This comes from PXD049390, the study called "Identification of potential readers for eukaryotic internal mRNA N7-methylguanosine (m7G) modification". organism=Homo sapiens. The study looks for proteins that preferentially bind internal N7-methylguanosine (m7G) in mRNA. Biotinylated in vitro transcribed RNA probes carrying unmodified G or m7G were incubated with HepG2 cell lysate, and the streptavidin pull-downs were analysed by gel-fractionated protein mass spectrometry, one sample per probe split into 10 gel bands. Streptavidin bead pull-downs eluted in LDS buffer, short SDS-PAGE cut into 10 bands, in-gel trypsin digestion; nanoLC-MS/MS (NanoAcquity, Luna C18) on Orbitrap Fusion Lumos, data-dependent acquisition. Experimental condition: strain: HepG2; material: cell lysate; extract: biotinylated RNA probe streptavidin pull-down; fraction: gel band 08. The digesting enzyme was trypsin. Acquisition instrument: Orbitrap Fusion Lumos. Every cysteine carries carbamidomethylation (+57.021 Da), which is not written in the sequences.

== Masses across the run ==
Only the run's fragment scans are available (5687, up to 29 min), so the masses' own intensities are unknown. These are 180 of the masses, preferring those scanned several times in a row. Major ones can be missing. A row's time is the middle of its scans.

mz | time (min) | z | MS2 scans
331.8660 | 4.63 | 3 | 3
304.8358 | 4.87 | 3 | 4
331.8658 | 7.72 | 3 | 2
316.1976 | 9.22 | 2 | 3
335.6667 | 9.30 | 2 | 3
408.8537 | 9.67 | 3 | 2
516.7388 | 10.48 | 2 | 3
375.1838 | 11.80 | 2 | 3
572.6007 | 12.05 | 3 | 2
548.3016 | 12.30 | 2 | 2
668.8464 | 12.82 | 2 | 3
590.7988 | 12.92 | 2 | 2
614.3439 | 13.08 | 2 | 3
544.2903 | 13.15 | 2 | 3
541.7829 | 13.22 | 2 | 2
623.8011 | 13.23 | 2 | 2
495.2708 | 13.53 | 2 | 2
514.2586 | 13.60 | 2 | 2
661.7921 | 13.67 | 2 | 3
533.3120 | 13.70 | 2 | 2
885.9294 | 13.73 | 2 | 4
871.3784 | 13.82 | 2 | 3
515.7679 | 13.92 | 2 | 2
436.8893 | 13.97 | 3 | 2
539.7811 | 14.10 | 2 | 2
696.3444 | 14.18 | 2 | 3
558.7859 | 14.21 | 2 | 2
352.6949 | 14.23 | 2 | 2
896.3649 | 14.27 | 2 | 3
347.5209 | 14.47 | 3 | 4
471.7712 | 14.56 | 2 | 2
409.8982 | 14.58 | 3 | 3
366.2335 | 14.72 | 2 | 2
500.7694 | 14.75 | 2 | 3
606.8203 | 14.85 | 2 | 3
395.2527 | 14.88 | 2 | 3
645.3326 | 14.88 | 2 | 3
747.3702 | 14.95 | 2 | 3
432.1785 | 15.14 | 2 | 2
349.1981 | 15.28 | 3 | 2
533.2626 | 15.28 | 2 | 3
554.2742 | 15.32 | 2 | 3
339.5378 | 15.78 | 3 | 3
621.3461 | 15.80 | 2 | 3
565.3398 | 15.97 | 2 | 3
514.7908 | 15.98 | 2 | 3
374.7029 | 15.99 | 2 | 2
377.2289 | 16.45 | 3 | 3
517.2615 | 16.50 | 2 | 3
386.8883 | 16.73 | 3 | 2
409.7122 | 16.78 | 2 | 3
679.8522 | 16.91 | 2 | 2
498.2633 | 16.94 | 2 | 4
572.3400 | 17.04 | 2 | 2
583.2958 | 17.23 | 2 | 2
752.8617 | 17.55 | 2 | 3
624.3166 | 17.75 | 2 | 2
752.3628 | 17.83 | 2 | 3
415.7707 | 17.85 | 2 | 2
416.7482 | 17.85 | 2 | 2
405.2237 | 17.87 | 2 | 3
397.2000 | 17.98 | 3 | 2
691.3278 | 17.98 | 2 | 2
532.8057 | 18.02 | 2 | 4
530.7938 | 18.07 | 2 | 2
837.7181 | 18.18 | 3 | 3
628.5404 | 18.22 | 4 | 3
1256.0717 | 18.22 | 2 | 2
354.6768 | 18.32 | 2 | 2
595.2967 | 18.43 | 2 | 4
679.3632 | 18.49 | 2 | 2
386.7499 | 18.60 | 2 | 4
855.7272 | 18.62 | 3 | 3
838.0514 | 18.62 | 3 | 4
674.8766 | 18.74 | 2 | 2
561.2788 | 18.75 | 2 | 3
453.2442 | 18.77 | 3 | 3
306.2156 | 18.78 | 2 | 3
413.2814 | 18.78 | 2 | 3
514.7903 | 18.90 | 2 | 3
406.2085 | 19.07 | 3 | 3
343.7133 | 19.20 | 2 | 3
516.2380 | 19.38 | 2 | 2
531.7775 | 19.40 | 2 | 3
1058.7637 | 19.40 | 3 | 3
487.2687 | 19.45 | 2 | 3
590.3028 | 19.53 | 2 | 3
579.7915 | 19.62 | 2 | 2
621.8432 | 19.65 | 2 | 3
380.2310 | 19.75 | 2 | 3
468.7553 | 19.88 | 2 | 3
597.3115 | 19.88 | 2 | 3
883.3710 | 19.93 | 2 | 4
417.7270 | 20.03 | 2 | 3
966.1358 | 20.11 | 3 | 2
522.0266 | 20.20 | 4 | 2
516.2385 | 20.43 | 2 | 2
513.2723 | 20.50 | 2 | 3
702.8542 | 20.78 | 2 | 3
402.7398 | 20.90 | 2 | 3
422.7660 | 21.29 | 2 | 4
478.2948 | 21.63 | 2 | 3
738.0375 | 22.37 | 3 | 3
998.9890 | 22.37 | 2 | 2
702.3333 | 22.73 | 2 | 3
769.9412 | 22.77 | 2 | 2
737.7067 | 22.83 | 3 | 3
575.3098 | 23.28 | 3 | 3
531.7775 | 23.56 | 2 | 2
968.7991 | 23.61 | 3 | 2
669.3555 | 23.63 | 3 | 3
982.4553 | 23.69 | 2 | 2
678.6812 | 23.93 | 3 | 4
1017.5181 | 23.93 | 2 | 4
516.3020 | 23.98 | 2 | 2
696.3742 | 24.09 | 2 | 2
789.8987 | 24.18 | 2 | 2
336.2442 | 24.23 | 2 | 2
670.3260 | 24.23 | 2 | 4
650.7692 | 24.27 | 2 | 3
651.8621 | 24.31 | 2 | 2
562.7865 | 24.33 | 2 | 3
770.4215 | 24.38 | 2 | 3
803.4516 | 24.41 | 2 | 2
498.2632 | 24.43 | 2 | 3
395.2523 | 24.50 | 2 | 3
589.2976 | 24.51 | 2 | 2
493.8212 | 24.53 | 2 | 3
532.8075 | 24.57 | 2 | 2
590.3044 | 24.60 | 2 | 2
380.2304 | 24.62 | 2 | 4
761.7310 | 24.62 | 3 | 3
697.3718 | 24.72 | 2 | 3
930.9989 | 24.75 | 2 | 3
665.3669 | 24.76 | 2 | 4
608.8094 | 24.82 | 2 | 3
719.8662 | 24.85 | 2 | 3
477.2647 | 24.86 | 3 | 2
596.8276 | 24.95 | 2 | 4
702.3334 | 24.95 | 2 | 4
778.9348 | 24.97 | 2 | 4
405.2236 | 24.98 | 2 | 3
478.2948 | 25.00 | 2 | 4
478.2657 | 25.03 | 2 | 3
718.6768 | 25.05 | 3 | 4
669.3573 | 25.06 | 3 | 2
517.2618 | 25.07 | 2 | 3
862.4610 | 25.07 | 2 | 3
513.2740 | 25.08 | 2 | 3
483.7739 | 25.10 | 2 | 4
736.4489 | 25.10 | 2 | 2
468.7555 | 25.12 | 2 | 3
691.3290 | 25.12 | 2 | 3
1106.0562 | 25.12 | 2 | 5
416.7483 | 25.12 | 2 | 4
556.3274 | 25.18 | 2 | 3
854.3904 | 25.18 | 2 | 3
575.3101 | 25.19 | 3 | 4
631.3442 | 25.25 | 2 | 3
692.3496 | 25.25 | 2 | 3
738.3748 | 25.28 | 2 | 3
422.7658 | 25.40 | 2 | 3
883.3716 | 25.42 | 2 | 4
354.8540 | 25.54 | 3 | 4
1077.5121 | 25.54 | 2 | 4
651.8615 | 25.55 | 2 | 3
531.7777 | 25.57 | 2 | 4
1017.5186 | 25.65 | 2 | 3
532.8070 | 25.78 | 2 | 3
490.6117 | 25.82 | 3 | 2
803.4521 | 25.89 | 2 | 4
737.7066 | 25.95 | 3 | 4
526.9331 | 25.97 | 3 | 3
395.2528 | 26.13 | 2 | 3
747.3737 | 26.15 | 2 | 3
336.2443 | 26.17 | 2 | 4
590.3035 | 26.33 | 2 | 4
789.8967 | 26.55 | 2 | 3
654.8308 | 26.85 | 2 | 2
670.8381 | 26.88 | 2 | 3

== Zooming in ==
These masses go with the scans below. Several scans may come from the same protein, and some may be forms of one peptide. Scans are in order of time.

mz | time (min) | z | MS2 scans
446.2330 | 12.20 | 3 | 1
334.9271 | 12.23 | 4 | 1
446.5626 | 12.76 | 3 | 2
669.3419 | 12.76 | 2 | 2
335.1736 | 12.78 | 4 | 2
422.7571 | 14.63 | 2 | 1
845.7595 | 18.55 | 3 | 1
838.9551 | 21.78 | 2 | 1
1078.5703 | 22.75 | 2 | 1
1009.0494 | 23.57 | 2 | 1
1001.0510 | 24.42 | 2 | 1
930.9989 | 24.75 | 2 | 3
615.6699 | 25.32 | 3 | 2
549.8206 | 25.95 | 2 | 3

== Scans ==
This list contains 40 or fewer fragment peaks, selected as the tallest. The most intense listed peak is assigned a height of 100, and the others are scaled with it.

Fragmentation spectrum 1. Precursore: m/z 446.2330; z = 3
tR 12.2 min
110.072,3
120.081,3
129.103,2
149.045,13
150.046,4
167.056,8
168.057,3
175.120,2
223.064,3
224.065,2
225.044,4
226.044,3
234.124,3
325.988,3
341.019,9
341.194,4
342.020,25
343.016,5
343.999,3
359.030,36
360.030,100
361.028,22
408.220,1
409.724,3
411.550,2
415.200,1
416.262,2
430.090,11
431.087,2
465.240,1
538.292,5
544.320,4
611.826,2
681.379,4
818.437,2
Plausible peptides:
  NFKEHHQLQR - 90%
Source protein: Dehydrogenase/reductase SDR family member 2, mitochondrial (DHRS2, Q13268)
Ions assigned: [(110.072, "imm H"), (120.081, "imm F"), (175.120, "y1+"), (234.124, "a2+"), (341.194, "y5++"), (408.220, "y9+++"), (409.724, "y6++"), (416.262, "y3+"), (465.240, "y7-H2O++"), (538.292, "y8++"), (544.320, "y4+"), (611.826, "y9++"), (681.379, "y5+"), (818.437, "y6+")]

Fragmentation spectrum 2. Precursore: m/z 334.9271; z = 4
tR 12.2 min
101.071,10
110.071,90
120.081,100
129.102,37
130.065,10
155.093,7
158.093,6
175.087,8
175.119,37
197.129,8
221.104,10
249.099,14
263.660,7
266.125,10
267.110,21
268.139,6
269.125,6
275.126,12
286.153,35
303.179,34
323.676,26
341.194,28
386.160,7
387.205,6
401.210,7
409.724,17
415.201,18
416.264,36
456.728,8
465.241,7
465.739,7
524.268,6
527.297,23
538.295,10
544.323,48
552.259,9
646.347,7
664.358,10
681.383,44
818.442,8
The same neutral mass as scan 1, in a different charge state and at about the same time. The peaks in common include scan 1's y1+, y3+, y4+, y5+, y5++, y6+, y6++ and y8++.
Plausible peptides:
  NFKEHHQLQR - 99%
Source protein: Dehydrogenase/reductase SDR family member 2, mitochondrial (DHRS2, Q13268)
Ions assigned: [(101.071, "imm Q"), (110.071, "imm H"), (120.081, "imm F"), (158.093, "y1-NH3+"), (175.119, "y1+"), (249.099, "internal EH-H2O"), (266.125, "internal HQ"), (267.110, "internal EH"), (275.126, "internal HH"), (286.153, "y2-NH3+"), (303.179, "y2+"), (341.194, "y5++"), (401.210, "y6-NH3++"), (409.724, "y6++"), (416.264, "y3+"), (465.241, "y7-H2O++"), (465.739, "y7-H2O++ isotope"), (527.297, "y4-NH3+"), (538.295, "y8++"), (544.323, "y4+"), (664.358, "y5-NH3+"), (681.383, "y5+"), (818.442, "y6+")]

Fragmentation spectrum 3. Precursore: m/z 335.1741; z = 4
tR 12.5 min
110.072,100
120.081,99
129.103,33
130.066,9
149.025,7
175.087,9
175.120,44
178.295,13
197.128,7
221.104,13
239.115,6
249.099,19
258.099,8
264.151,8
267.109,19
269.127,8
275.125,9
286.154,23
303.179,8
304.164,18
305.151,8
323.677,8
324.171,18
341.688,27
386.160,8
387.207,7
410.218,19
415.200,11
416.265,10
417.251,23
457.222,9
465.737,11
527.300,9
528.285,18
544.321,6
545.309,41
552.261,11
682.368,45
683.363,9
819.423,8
Compared with scan 2, this peptide measures about 0.99 Da heavier. Shared peaks include scan 2's y1+. Moved by the same mass, divided by the ion's charge: that scan's y2+ to 304.164, y3+ to 417.251, y4+ to 545.309, y5+ to 682.368, y5++ to 341.688.
Plausible peptides:
  NFKEHHQLQ[+0.9840]R - 55%
  NFKEHHQ[+0.9840]LQR - 45%
Source protein: Dehydrogenase/reductase SDR family member 2, mitochondrial (DHRS2, Q13268)
Ions assigned (best match): [(110.072, "imm H"), (120.081, "imm F"), (175.120, "y1+"), (239.115, "internal EH-CO"), (249.099, "internal EH-H2O"), (267.109, "internal EH"), (275.125, "internal HH"), (286.154, "y2-H2O+"), (304.164, "y2+"), (341.688, "y5++"), (410.218, "y6++"), (417.251, "y3+"), (465.737, "y7-H2O++"), (527.300, "y4-H2O+"), (528.285, "y4-NH3+"), (545.309, "y4+"), (682.368, "y5+"), (819.423, "y6+")]

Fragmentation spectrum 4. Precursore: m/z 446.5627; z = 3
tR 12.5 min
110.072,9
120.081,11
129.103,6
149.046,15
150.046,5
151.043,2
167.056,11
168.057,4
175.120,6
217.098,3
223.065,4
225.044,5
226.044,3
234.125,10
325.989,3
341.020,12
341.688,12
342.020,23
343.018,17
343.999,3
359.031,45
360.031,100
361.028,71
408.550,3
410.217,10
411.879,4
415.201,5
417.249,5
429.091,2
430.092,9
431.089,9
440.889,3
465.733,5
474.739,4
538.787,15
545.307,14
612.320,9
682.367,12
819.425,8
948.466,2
Against scan 2, this peptide measures about 0.99 Da heavier. The peaks in common include that scan's y1+. Shifted by that mass, divided by the ion's charge: scan 2's y3+ to 417.249, y4+ to 545.307, y5+ to 682.367, y5++ to 341.688, y6+ to 819.425.
Plausible peptides:
  NFKEHHQLQ[+0.9840]R - 95%
Source protein: Dehydrogenase/reductase SDR family member 2, mitochondrial (DHRS2, Q13268)
Ions assigned: [(110.072, "imm H"), (120.081, "imm F"), (175.120, "y1+"), (234.125, "a2+"), (341.688, "y5++"), (408.550, "y9+++"), (410.217, "y6++"), (417.249, "y3+"), (440.889, "parent-NH3+++"), (465.733, "y7-H2O++"), (474.739, "y7++"), (538.787, "y8++"), (545.307, "y4+"), (612.320, "y9++"), (682.367, "y5+"), (819.425, "y6+"), (948.466, "y7+")]

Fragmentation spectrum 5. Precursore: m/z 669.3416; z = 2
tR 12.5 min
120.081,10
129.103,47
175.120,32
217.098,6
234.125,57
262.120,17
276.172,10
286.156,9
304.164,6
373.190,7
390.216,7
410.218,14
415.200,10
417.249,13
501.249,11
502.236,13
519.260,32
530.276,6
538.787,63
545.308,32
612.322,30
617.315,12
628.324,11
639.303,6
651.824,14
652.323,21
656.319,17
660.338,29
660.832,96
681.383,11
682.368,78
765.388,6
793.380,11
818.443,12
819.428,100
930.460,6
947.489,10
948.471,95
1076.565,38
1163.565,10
The same neutral mass as scan 4, in a different charge state and at about the same time. The peaks in common include that scan's y3+, y4+, y5+, y6+, y6++, y7+, y8++ and y9++.
Plausible peptides:
  NFKEHHQLQ[+0.9840]R - 98%
Source protein: Dehydrogenase/reductase SDR family member 2, mitochondrial (DHRS2, Q13268)
Ions assigned: [(120.081, "imm F"), (175.120, "y1+"), (234.125, "a2+"), (262.120, "b2+"), (276.172, "internal FK"), (304.164, "y2+"), (373.190, "b3-NH3+"), (390.216, "b3+"), (410.218, "y6++"), (417.249, "y3+"), (501.249, "b4-H2O+"), (502.236, "b4-NH3+"), (519.260, "b4+"), (530.276, "y8-NH3++"), (538.787, "y8++"), (545.308, "y4+"), (612.322, "y9++"), (628.324, "a5+"), (656.319, "b5+"), (660.338, "parent-H2O++"), (660.832, "parent-NH3++"), (682.368, "y5+"), (765.388, "a6+"), (793.380, "b6+"), (819.428, "y6+"), (930.460, "y7-H2O+"), (948.471, "y7+"), (1076.565, "y8+"), (1163.565, "b9+")]

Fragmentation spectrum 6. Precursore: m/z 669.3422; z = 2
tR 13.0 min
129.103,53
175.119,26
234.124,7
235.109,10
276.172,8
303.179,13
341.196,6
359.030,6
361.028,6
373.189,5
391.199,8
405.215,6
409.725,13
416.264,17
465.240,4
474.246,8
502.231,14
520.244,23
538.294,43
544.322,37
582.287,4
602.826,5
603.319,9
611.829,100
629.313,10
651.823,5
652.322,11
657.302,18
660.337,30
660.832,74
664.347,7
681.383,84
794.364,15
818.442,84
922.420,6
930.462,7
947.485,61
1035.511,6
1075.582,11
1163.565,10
Against scan 2, the neutral mass is about 0.99 Da heavier. Recurring here: that scan's y2+, y3+, y4+, y5+, y5++, y6+, y6++ and y8++.
Plausible peptides:
  N[+0.9840]FKEHHQLQR - 99%
Source protein: Dehydrogenase/reductase SDR family member 2, mitochondrial (DHRS2, Q13268)
Ions assigned: [(175.119, "y1+"), (235.109, "a2+"), (276.172, "internal FK"), (303.179, "y2+"), (341.196, "y5++"), (373.189, "b3-H2O+"), (391.199, "b3+"), (405.215, "internal FKE"), (409.725, "y6++"), (416.264, "y3+"), (465.240, "y7-H2O++"), (474.246, "y7++"), (502.231, "b4-H2O+"), (520.244, "b4+"), (538.294, "y8++"), (544.322, "y4+"), (582.287, "b9++"), (602.826, "y9-H2O++"), (603.319, "y9-NH3++"), (611.829, "y9++"), (657.302, "b5+"), (660.337, "parent-H2O++"), (660.832, "parent-NH3++"), (681.383, "y5+"), (794.364, "b6+"), (818.442, "y6+"), (922.420, "b7+"), (930.462, "y7-NH3+"), (947.485, "y7+"), (1035.511, "b8+"), (1075.582, "y8+"), (1163.565, "b9+")]

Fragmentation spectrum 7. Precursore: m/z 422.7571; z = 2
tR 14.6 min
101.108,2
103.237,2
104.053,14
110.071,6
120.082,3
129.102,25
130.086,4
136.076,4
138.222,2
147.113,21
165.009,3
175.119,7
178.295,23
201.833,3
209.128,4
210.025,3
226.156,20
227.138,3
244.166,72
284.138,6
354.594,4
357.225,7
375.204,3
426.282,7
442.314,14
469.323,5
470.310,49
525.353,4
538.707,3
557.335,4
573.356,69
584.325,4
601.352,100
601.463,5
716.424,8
Plausible peptides:
  RVTIMPK - 60%
Source protein: Histone H3.3 (H3-3A, P84243) (or a close relative), if the peptide is right
Ions assigned: [(101.108, "imm K"), (104.053, "imm M"), (129.102, "y1-H2O+"), (130.086, "y1-NH3+"), (147.113, "y1+"), (226.156, "y2-H2O+"), (227.138, "y2-NH3+"), (244.166, "y2+"), (357.225, "b3+"), (375.204, "y3+"), (442.314, "a4+"), (470.310, "b4+"), (573.356, "a5+"), (584.325, "b5-NH3+"), (601.352, "b5+")]

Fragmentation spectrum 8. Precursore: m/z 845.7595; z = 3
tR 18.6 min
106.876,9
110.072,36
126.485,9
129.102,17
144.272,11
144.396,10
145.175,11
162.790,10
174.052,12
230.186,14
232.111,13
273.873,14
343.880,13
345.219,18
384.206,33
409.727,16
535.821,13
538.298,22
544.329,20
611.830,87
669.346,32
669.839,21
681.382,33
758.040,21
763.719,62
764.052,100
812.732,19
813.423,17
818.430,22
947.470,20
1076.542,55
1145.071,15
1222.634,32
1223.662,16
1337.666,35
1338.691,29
Relative to scan 6, this peptide measures about 1197.59 Da heavier. Recurring here: scan 6's y4+, y5+, y6+, y6++, y7+, y8++ and y9++.
Plausible peptides:
  VFHGNESLWKN[+0.9840]FKEHHQLQR - 90%
Source protein: Dehydrogenase/reductase SDR family member 2, mitochondrial (DHRS2, Q13268)
Ions assigned: [(110.072, "imm H"), (384.206, "b3+"), (409.727, "y6++"), (538.298, "y8++"), (544.329, "y4+"), (611.830, "y9++"), (669.346, "y10++"), (681.382, "y5+"), (763.719, "y18+++"), (764.052, "y18+++ isotope"), (818.430, "y6+"), (947.470, "y7+"), (1076.542, "y17++"), (1145.071, "y18++"), (1222.634, "y9+"), (1337.666, "y10+")]

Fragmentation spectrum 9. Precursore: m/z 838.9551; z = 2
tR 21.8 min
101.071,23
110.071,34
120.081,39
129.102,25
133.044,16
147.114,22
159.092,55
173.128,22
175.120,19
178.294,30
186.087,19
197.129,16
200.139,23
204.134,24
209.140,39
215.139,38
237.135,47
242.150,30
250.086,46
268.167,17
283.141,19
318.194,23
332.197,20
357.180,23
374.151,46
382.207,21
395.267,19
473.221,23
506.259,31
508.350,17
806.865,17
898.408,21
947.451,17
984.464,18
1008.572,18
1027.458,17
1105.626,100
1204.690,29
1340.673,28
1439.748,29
Plausible peptides:
  VNCVVPGIIKTDFSK - 90%
Source protein: Dehydrogenase/reductase SDR family member 2, mitochondrial (DHRS2, Q13268)
Ions assigned: [(120.081, "imm F"), (129.102, "y1-H2O+"), (133.044, "imm C(cam)"), (147.114, "y1+"), (268.167, "internal PGI"), (374.151, "b3+"), (473.221, "b4+"), (1008.572, "y9+"), (1105.626, "y10+"), (1204.690, "y11+")]

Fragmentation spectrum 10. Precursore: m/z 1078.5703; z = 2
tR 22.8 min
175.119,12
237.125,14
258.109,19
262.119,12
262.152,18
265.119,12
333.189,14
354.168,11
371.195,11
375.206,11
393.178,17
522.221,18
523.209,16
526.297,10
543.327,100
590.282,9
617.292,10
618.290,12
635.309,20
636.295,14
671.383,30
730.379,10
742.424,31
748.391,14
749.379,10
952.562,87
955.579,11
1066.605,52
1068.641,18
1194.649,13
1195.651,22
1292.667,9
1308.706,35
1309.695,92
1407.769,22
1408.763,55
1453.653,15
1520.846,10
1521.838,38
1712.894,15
Plausible peptides:
  TYQELLVNQ[+0.9840]NPIAQPLASR - 80%
  TYQELLVN[+0.9840]QNPIAQPLASR - 15%
Source protein: H/ACA ribonucleoprotein complex subunit 2 (NHP2, Q9NX24)
Ions assigned (best match): [(175.119, "y1+"), (237.125, "a2+"), (258.109, "internal QE"), (262.152, "y2+"), (265.119, "b2+"), (333.189, "y3+"), (371.195, "internal QEL"), (393.178, "b3+"), (522.221, "b4+"), (526.297, "y5-NH3+"), (543.327, "y5+"), (617.292, "b5-H2O+"), (635.309, "b5+"), (671.383, "y6+"), (730.379, "b6-H2O+"), (742.424, "y7+"), (748.391, "b6+"), (952.562, "y9+"), (1066.605, "y10+"), (1195.651, "y11+"), (1292.667, "y12-NH3+"), (1309.695, "y12+"), (1408.763, "y13+"), (1521.838, "y14+")]

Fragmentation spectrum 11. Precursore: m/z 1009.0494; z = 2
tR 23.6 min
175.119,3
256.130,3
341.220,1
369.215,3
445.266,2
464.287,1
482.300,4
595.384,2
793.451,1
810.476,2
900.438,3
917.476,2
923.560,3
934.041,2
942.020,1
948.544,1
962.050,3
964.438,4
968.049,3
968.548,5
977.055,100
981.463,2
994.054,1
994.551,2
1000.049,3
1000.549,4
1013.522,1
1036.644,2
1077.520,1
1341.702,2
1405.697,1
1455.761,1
Plausible peptides:
  SPALLLSQLLPYM[+15.9949]ENRR - 99%
Source protein: Dehydrogenase/reductase SDR family member 2, mitochondrial (DHRS2, Q13268)
Ions assigned: [(175.119, "y1+"), (256.130, "b3+"), (341.220, "a4+"), (369.215, "b4+"), (445.266, "y3+"), (464.287, "b5-H2O+"), (482.300, "b5+"), (595.384, "b6+"), (793.451, "b8-NH3+"), (810.476, "b8+"), (923.560, "b9+"), (964.438, "y7-NH3+"), (977.055, "parent-CH4SO++"), (981.463, "y7+"), (1000.049, "parent-H2O++"), (1000.549, "parent-NH3++"), (1036.644, "b10+"), (1077.520, "y8-NH3+"), (1405.697, "y11-NH3+")]

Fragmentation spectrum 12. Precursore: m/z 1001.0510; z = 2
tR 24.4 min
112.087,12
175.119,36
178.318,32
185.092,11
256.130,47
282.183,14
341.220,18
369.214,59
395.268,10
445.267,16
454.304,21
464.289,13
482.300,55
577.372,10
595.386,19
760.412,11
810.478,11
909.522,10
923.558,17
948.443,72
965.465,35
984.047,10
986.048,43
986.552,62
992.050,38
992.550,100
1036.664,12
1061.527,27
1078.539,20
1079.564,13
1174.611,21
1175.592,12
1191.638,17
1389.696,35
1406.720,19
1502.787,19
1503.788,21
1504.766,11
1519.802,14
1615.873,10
Relative to scan 11, this peptide measures about 16.00 Da lighter. Recurring here: that scan's b3+, b4+, b5+, b6+, b8+, b9+, y1+ and y3+. Shifted by that mass: that scan's y7+ to 965.465.
Plausible peptides:
  SPALLLSQLLPYMENRR - 99%
Source protein: Dehydrogenase/reductase SDR family member 2, mitochondrial (DHRS2, Q13268)
Ions assigned: [(112.087, "imm R-NH3"), (175.119, "y1+"), (185.092, "b2+"), (256.130, "b3+"), (282.183, "internal PAL"), (341.220, "a4+"), (369.214, "b4+"), (395.268, "internal PALL"), (445.267, "y3+"), (454.304, "a5+"), (464.289, "b5-H2O+"), (482.300, "b5+"), (577.372, "b6-H2O+"), (595.386, "b6+"), (760.412, "y12++"), (810.478, "b8+"), (923.558, "b9+"), (948.443, "y7-NH3+"), (965.465, "y7+"), (992.050, "parent-H2O++"), (992.550, "parent-NH3++"), (1061.527, "y8-NH3+"), (1078.539, "y8+"), (1174.611, "y9-NH3+"), (1191.638, "y9+"), (1389.696, "y11-NH3+"), (1406.720, "y11+"), (1502.787, "y12-NH3+"), (1503.788, "y12-NH3+ isotope"), (1519.802, "y12+"), (1615.873, "y13-NH3+")]

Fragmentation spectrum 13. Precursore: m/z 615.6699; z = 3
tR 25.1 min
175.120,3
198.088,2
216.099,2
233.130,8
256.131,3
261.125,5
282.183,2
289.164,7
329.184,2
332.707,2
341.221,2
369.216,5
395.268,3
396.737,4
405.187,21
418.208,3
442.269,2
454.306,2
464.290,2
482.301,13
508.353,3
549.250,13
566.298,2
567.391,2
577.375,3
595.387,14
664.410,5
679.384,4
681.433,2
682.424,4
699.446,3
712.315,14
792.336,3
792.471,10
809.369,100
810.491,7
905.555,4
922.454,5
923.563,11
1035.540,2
Relative to scan 12, this peptide measures about 156.10 Da lighter. The peaks in common include scan 12's b3+, b4+, b5+, b6+, b9+ and y1+. Moved by the same mass: scan 12's y3+ to 289.164 (y2+ here), y7+ to 809.369 (y6+ here), y8+ to 922.454 (y7+ here), y9+ to 1035.540 (y8+ here).
Plausible peptides:
  SPALLLSQLLPYMENR - 99%
Source protein: Dehydrogenase/reductase SDR family member 2, mitochondrial (DHRS2, Q13268)
Ions assigned: [(175.120, "y1+"), (198.088, "internal SQ-H2O"), (216.099, "internal SQ"), (233.130, "internal PY-CO"), (256.131, "b3+"), (261.125, "internal PY"), (282.183, "internal PAL"), (289.164, "y2+"), (329.184, "internal LSQ"), (341.221, "a4+"), (369.216, "b4+"), (395.268, "internal PALL"), (405.187, "y6++"), (418.208, "y3+"), (442.269, "internal LLSQ"), (454.306, "a5+"), (464.290, "b5-H2O+"), (482.301, "b5+"), (508.353, "internal PALLL"), (549.250, "y4+"), (567.391, "a6+"), (577.375, "b6-H2O+"), (595.387, "b6+"), (664.410, "b7-H2O+"), (682.424, "b7+"), (712.315, "y5+"), (792.336, "y6-NH3+"), (792.471, "b8-H2O+"), (809.369, "y6+"), (905.555, "b9-H2O+"), (922.454, "y7+"), (923.563, "b9+"), (1035.540, "y8+")]

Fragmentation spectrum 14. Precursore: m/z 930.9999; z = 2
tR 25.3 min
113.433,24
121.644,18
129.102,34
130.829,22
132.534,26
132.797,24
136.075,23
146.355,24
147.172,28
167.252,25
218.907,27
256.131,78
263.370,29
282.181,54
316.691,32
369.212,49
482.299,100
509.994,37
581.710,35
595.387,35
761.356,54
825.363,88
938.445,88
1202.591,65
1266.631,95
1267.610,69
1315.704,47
Against scan 13, this peptide measures about 16.00 Da heavier. Shared peaks include scan 13's b3+, b4+, b5+ and b6+. Shifted by that mass: scan 13's y6+ to 825.363, y7+ to 938.445.
Plausible peptides:
  SPALLLSQLLPYM[+15.9949]ENR - 90%
Source protein: Dehydrogenase/reductase SDR family member 2, mitochondrial (DHRS2, Q13268)
Ions assigned: [(136.075, "imm Y"), (256.131, "b3+"), (282.181, "internal PAL"), (369.212, "b4+"), (482.299, "b5+"), (595.387, "b6+"), (825.363, "y6+"), (938.445, "y7+"), (1266.631, "y10+"), (1315.704, "y11-CH4SO+")]

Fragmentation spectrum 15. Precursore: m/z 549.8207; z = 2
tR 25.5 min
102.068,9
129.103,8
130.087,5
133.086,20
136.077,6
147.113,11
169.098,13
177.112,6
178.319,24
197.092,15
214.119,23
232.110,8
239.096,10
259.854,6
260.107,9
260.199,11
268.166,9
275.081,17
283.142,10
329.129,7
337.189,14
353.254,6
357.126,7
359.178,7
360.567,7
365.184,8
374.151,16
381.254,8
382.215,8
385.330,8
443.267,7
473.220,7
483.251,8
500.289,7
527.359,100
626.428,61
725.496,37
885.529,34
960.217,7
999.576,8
Compared with scan 9, the neutral mass is about 578.27 Da lighter. Shared peaks include scan 9's b3+, b4+ and y1+. Shifted by that mass: that scan's y10+ to 527.359 (y5+ here), y11+ to 626.428 (y6+ here).
Plausible peptides:
  VNCVVPGIIK - 99%
Source protein: Dehydrogenase/reductase SDR family member 2, mitochondrial (DHRS2, Q13268)
Ions assigned: [(129.103, "y1-H2O+"), (130.087, "y1-NH3+"), (147.113, "y1+"), (197.092, "b2-NH3+"), (214.119, "b2+"), (260.107, "internal CV"), (260.199, "y2+"), (268.166, "internal PGI"), (275.081, "internal NC"), (357.126, "b3-NH3+"), (359.178, "internal CVV"), (374.151, "b3+"), (381.254, "internal PGII"), (443.267, "y8++"), (473.220, "b4+"), (500.289, "y9++"), (527.359, "y5+"), (626.428, "y6+"), (725.496, "y7+"), (885.529, "y8+"), (999.576, "y9+")]

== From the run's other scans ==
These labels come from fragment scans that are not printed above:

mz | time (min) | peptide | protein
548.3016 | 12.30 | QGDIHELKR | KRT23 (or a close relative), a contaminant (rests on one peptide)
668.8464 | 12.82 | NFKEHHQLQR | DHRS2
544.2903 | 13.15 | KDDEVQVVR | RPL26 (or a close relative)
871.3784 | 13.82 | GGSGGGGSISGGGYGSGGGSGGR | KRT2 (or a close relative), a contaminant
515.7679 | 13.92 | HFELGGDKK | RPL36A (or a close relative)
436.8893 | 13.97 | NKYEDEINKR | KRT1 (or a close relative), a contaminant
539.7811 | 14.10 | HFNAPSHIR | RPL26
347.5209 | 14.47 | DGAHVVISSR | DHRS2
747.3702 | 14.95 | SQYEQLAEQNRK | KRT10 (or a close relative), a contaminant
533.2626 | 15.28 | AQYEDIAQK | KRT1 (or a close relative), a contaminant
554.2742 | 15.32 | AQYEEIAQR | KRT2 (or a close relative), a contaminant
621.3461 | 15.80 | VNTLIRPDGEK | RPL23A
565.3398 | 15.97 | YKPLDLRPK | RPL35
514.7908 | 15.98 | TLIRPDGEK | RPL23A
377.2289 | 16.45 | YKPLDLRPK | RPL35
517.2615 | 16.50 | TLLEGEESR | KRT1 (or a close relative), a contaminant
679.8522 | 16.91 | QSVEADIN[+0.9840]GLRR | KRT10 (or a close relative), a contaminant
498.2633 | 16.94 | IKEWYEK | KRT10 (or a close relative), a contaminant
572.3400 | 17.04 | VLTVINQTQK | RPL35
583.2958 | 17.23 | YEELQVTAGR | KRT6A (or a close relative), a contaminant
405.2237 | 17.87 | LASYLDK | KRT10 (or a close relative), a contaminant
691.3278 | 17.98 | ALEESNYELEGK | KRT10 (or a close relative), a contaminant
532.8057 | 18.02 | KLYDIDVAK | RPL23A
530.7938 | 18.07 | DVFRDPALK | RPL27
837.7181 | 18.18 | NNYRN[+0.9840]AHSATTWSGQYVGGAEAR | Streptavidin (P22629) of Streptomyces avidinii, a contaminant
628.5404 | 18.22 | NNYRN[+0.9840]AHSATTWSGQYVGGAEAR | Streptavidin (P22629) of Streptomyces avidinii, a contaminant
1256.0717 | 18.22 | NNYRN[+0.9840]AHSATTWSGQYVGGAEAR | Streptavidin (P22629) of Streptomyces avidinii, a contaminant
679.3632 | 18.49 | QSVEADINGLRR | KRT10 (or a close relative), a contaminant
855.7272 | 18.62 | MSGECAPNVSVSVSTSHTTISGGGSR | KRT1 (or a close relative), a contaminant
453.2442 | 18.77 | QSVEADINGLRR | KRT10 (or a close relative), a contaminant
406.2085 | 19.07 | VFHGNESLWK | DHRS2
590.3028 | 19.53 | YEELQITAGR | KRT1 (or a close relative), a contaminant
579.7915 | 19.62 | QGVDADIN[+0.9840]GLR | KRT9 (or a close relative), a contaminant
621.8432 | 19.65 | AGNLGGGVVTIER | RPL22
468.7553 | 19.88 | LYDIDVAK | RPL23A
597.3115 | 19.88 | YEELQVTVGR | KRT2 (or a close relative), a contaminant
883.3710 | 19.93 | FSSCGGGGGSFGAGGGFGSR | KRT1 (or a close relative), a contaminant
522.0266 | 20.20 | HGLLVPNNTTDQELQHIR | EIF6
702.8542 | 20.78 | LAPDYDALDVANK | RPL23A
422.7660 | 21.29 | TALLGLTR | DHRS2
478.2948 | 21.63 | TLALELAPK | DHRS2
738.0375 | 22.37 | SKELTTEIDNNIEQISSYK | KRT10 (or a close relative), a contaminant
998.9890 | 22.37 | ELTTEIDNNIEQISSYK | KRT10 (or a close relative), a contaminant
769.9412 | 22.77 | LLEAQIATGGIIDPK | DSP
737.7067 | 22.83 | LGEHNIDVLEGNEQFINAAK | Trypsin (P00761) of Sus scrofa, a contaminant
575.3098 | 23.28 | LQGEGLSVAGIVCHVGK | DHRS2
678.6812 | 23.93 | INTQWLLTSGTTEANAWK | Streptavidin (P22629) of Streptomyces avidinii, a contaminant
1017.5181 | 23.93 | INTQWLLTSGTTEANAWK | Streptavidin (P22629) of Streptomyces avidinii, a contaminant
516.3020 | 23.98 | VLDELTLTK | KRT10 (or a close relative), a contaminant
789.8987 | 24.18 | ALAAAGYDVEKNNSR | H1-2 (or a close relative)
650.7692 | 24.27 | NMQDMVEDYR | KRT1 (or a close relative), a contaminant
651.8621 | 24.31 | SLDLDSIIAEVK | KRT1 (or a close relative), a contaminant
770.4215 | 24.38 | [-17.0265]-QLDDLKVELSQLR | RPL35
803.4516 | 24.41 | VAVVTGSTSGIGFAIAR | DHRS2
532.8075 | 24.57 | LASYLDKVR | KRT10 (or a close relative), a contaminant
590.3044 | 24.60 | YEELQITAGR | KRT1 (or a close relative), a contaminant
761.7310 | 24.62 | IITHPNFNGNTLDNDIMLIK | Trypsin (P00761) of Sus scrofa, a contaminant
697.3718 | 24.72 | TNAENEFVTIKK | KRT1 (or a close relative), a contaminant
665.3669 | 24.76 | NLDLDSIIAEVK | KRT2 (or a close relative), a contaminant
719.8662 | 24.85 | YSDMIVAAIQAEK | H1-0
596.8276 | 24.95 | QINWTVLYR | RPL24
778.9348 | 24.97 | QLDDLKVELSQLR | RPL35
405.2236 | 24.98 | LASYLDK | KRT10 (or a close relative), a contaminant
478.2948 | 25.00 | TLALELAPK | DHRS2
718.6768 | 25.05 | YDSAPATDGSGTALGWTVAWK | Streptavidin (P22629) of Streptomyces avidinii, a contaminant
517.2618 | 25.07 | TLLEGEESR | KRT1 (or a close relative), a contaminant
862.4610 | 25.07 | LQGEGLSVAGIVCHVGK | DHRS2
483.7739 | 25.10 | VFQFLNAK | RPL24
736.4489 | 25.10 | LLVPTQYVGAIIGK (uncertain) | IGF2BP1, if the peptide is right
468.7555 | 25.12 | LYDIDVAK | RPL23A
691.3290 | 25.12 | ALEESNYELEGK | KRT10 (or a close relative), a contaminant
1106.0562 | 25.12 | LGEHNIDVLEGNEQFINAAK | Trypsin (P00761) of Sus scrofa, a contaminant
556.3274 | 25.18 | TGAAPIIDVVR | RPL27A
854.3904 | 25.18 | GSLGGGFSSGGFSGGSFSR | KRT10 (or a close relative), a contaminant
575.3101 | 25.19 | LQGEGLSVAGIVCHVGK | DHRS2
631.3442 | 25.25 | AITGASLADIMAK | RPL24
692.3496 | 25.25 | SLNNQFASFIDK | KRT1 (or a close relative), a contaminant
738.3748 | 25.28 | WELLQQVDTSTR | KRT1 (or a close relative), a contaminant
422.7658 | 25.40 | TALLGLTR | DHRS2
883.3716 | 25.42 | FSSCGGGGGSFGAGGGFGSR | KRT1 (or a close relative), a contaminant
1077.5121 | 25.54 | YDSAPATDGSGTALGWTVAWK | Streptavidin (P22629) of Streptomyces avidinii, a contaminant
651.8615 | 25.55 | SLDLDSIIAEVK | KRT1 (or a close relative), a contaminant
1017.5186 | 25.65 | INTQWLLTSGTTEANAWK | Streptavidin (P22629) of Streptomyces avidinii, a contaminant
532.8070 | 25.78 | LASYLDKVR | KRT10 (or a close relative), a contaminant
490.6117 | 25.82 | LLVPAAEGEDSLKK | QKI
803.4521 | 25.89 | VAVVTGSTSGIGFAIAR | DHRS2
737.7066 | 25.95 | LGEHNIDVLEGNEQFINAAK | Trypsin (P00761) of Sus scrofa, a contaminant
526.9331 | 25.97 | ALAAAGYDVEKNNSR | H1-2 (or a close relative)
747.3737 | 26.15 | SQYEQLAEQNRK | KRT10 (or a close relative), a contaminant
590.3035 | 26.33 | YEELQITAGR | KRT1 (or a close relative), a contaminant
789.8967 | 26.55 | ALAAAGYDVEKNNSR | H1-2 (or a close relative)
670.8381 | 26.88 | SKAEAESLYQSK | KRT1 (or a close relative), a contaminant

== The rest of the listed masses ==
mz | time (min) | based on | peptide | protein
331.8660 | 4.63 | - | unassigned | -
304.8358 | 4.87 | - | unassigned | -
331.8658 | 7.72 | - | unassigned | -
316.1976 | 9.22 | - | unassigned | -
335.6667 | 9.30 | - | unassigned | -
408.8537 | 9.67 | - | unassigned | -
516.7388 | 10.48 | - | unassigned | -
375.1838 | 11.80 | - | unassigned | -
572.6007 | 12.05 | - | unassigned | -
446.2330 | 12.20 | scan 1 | NFKEHHQLQR | DHRS2
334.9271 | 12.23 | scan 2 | NFKEHHQLQR | DHRS2
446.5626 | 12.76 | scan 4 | NFKEHHQLQ[+0.9840]R | DHRS2
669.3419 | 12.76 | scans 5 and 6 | N[+0.9840]FKEHHQLQR | DHRS2
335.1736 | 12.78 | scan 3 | NFKEHHQLQ[+0.9840]R (site uncertain) | DHRS2
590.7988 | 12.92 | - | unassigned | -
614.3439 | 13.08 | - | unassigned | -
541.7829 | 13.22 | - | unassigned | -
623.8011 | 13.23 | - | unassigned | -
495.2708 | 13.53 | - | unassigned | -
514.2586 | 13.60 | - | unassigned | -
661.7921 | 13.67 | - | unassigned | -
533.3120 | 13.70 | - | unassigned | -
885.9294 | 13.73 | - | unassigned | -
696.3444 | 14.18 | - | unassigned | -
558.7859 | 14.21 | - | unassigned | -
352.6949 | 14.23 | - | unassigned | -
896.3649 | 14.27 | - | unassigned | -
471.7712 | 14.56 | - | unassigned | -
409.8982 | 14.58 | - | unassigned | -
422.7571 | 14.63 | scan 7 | RVTIMPK (uncertain) | H3-3A (or a close relative), if the peptide is right
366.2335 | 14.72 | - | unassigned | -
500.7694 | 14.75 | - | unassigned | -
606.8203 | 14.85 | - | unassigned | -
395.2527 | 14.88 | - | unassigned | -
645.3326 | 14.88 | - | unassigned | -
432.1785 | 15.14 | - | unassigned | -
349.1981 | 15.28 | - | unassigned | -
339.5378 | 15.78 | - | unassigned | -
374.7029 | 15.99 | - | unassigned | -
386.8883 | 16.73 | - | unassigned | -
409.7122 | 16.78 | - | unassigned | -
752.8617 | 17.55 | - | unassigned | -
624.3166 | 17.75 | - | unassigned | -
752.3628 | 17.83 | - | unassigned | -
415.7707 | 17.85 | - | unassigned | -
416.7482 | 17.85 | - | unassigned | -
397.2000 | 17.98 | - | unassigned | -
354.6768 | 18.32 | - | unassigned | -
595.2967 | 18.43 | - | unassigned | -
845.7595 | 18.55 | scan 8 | VFHGNESLWKN[+0.9840]FKEHHQLQR | DHRS2
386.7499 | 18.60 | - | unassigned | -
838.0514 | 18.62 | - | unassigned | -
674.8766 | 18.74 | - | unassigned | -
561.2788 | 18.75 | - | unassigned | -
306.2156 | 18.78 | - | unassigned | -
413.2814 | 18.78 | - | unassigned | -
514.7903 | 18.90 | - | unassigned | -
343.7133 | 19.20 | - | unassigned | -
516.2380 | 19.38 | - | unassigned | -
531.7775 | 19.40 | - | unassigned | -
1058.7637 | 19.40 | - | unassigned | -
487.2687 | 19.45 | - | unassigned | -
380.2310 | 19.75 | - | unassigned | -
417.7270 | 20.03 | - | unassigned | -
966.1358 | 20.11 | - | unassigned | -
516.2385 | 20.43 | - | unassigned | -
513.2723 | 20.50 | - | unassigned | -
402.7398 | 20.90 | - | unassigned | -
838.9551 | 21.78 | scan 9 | VNCVVPGIIKTDFSK | DHRS2
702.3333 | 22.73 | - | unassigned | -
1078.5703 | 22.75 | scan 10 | TYQELLVNQ[+0.9840]NPIAQPLASR (site uncertain) | NHP2
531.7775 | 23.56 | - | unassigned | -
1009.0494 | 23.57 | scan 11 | SPALLLSQLLPYM[+15.9949]ENRR | DHRS2
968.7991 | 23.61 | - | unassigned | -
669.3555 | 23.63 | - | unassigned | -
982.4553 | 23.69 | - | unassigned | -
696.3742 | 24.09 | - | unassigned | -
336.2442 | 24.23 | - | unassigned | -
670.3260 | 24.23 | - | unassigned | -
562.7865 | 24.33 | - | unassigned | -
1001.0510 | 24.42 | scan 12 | SPALLLSQLLPYMENRR | DHRS2
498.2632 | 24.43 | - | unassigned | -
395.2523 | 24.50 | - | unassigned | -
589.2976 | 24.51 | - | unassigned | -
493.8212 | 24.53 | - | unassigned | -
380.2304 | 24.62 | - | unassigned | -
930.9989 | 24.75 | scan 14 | SPALLLSQLLPYM[+15.9949]ENR | DHRS2
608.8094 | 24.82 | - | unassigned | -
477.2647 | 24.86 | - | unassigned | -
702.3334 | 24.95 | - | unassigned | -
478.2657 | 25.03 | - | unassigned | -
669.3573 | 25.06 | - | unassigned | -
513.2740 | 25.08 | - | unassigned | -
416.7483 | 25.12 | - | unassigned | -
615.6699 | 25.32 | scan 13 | SPALLLSQLLPYMENR | DHRS2
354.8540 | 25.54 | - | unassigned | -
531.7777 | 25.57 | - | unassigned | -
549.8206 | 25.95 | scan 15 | VNCVVPGIIK | DHRS2
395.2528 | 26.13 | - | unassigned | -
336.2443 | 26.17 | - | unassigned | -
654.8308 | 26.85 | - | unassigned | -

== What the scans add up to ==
- Scans 1, 2, 3, 4, 5, 6, 8, 9, 11, 12, 13, 14 and 15: 6 peptides of Dehydrogenase/reductase SDR family member 2, mitochondrial (DHRS2, Q13268). These scans cover residues 148-164 and 210-244 of its 280 residues.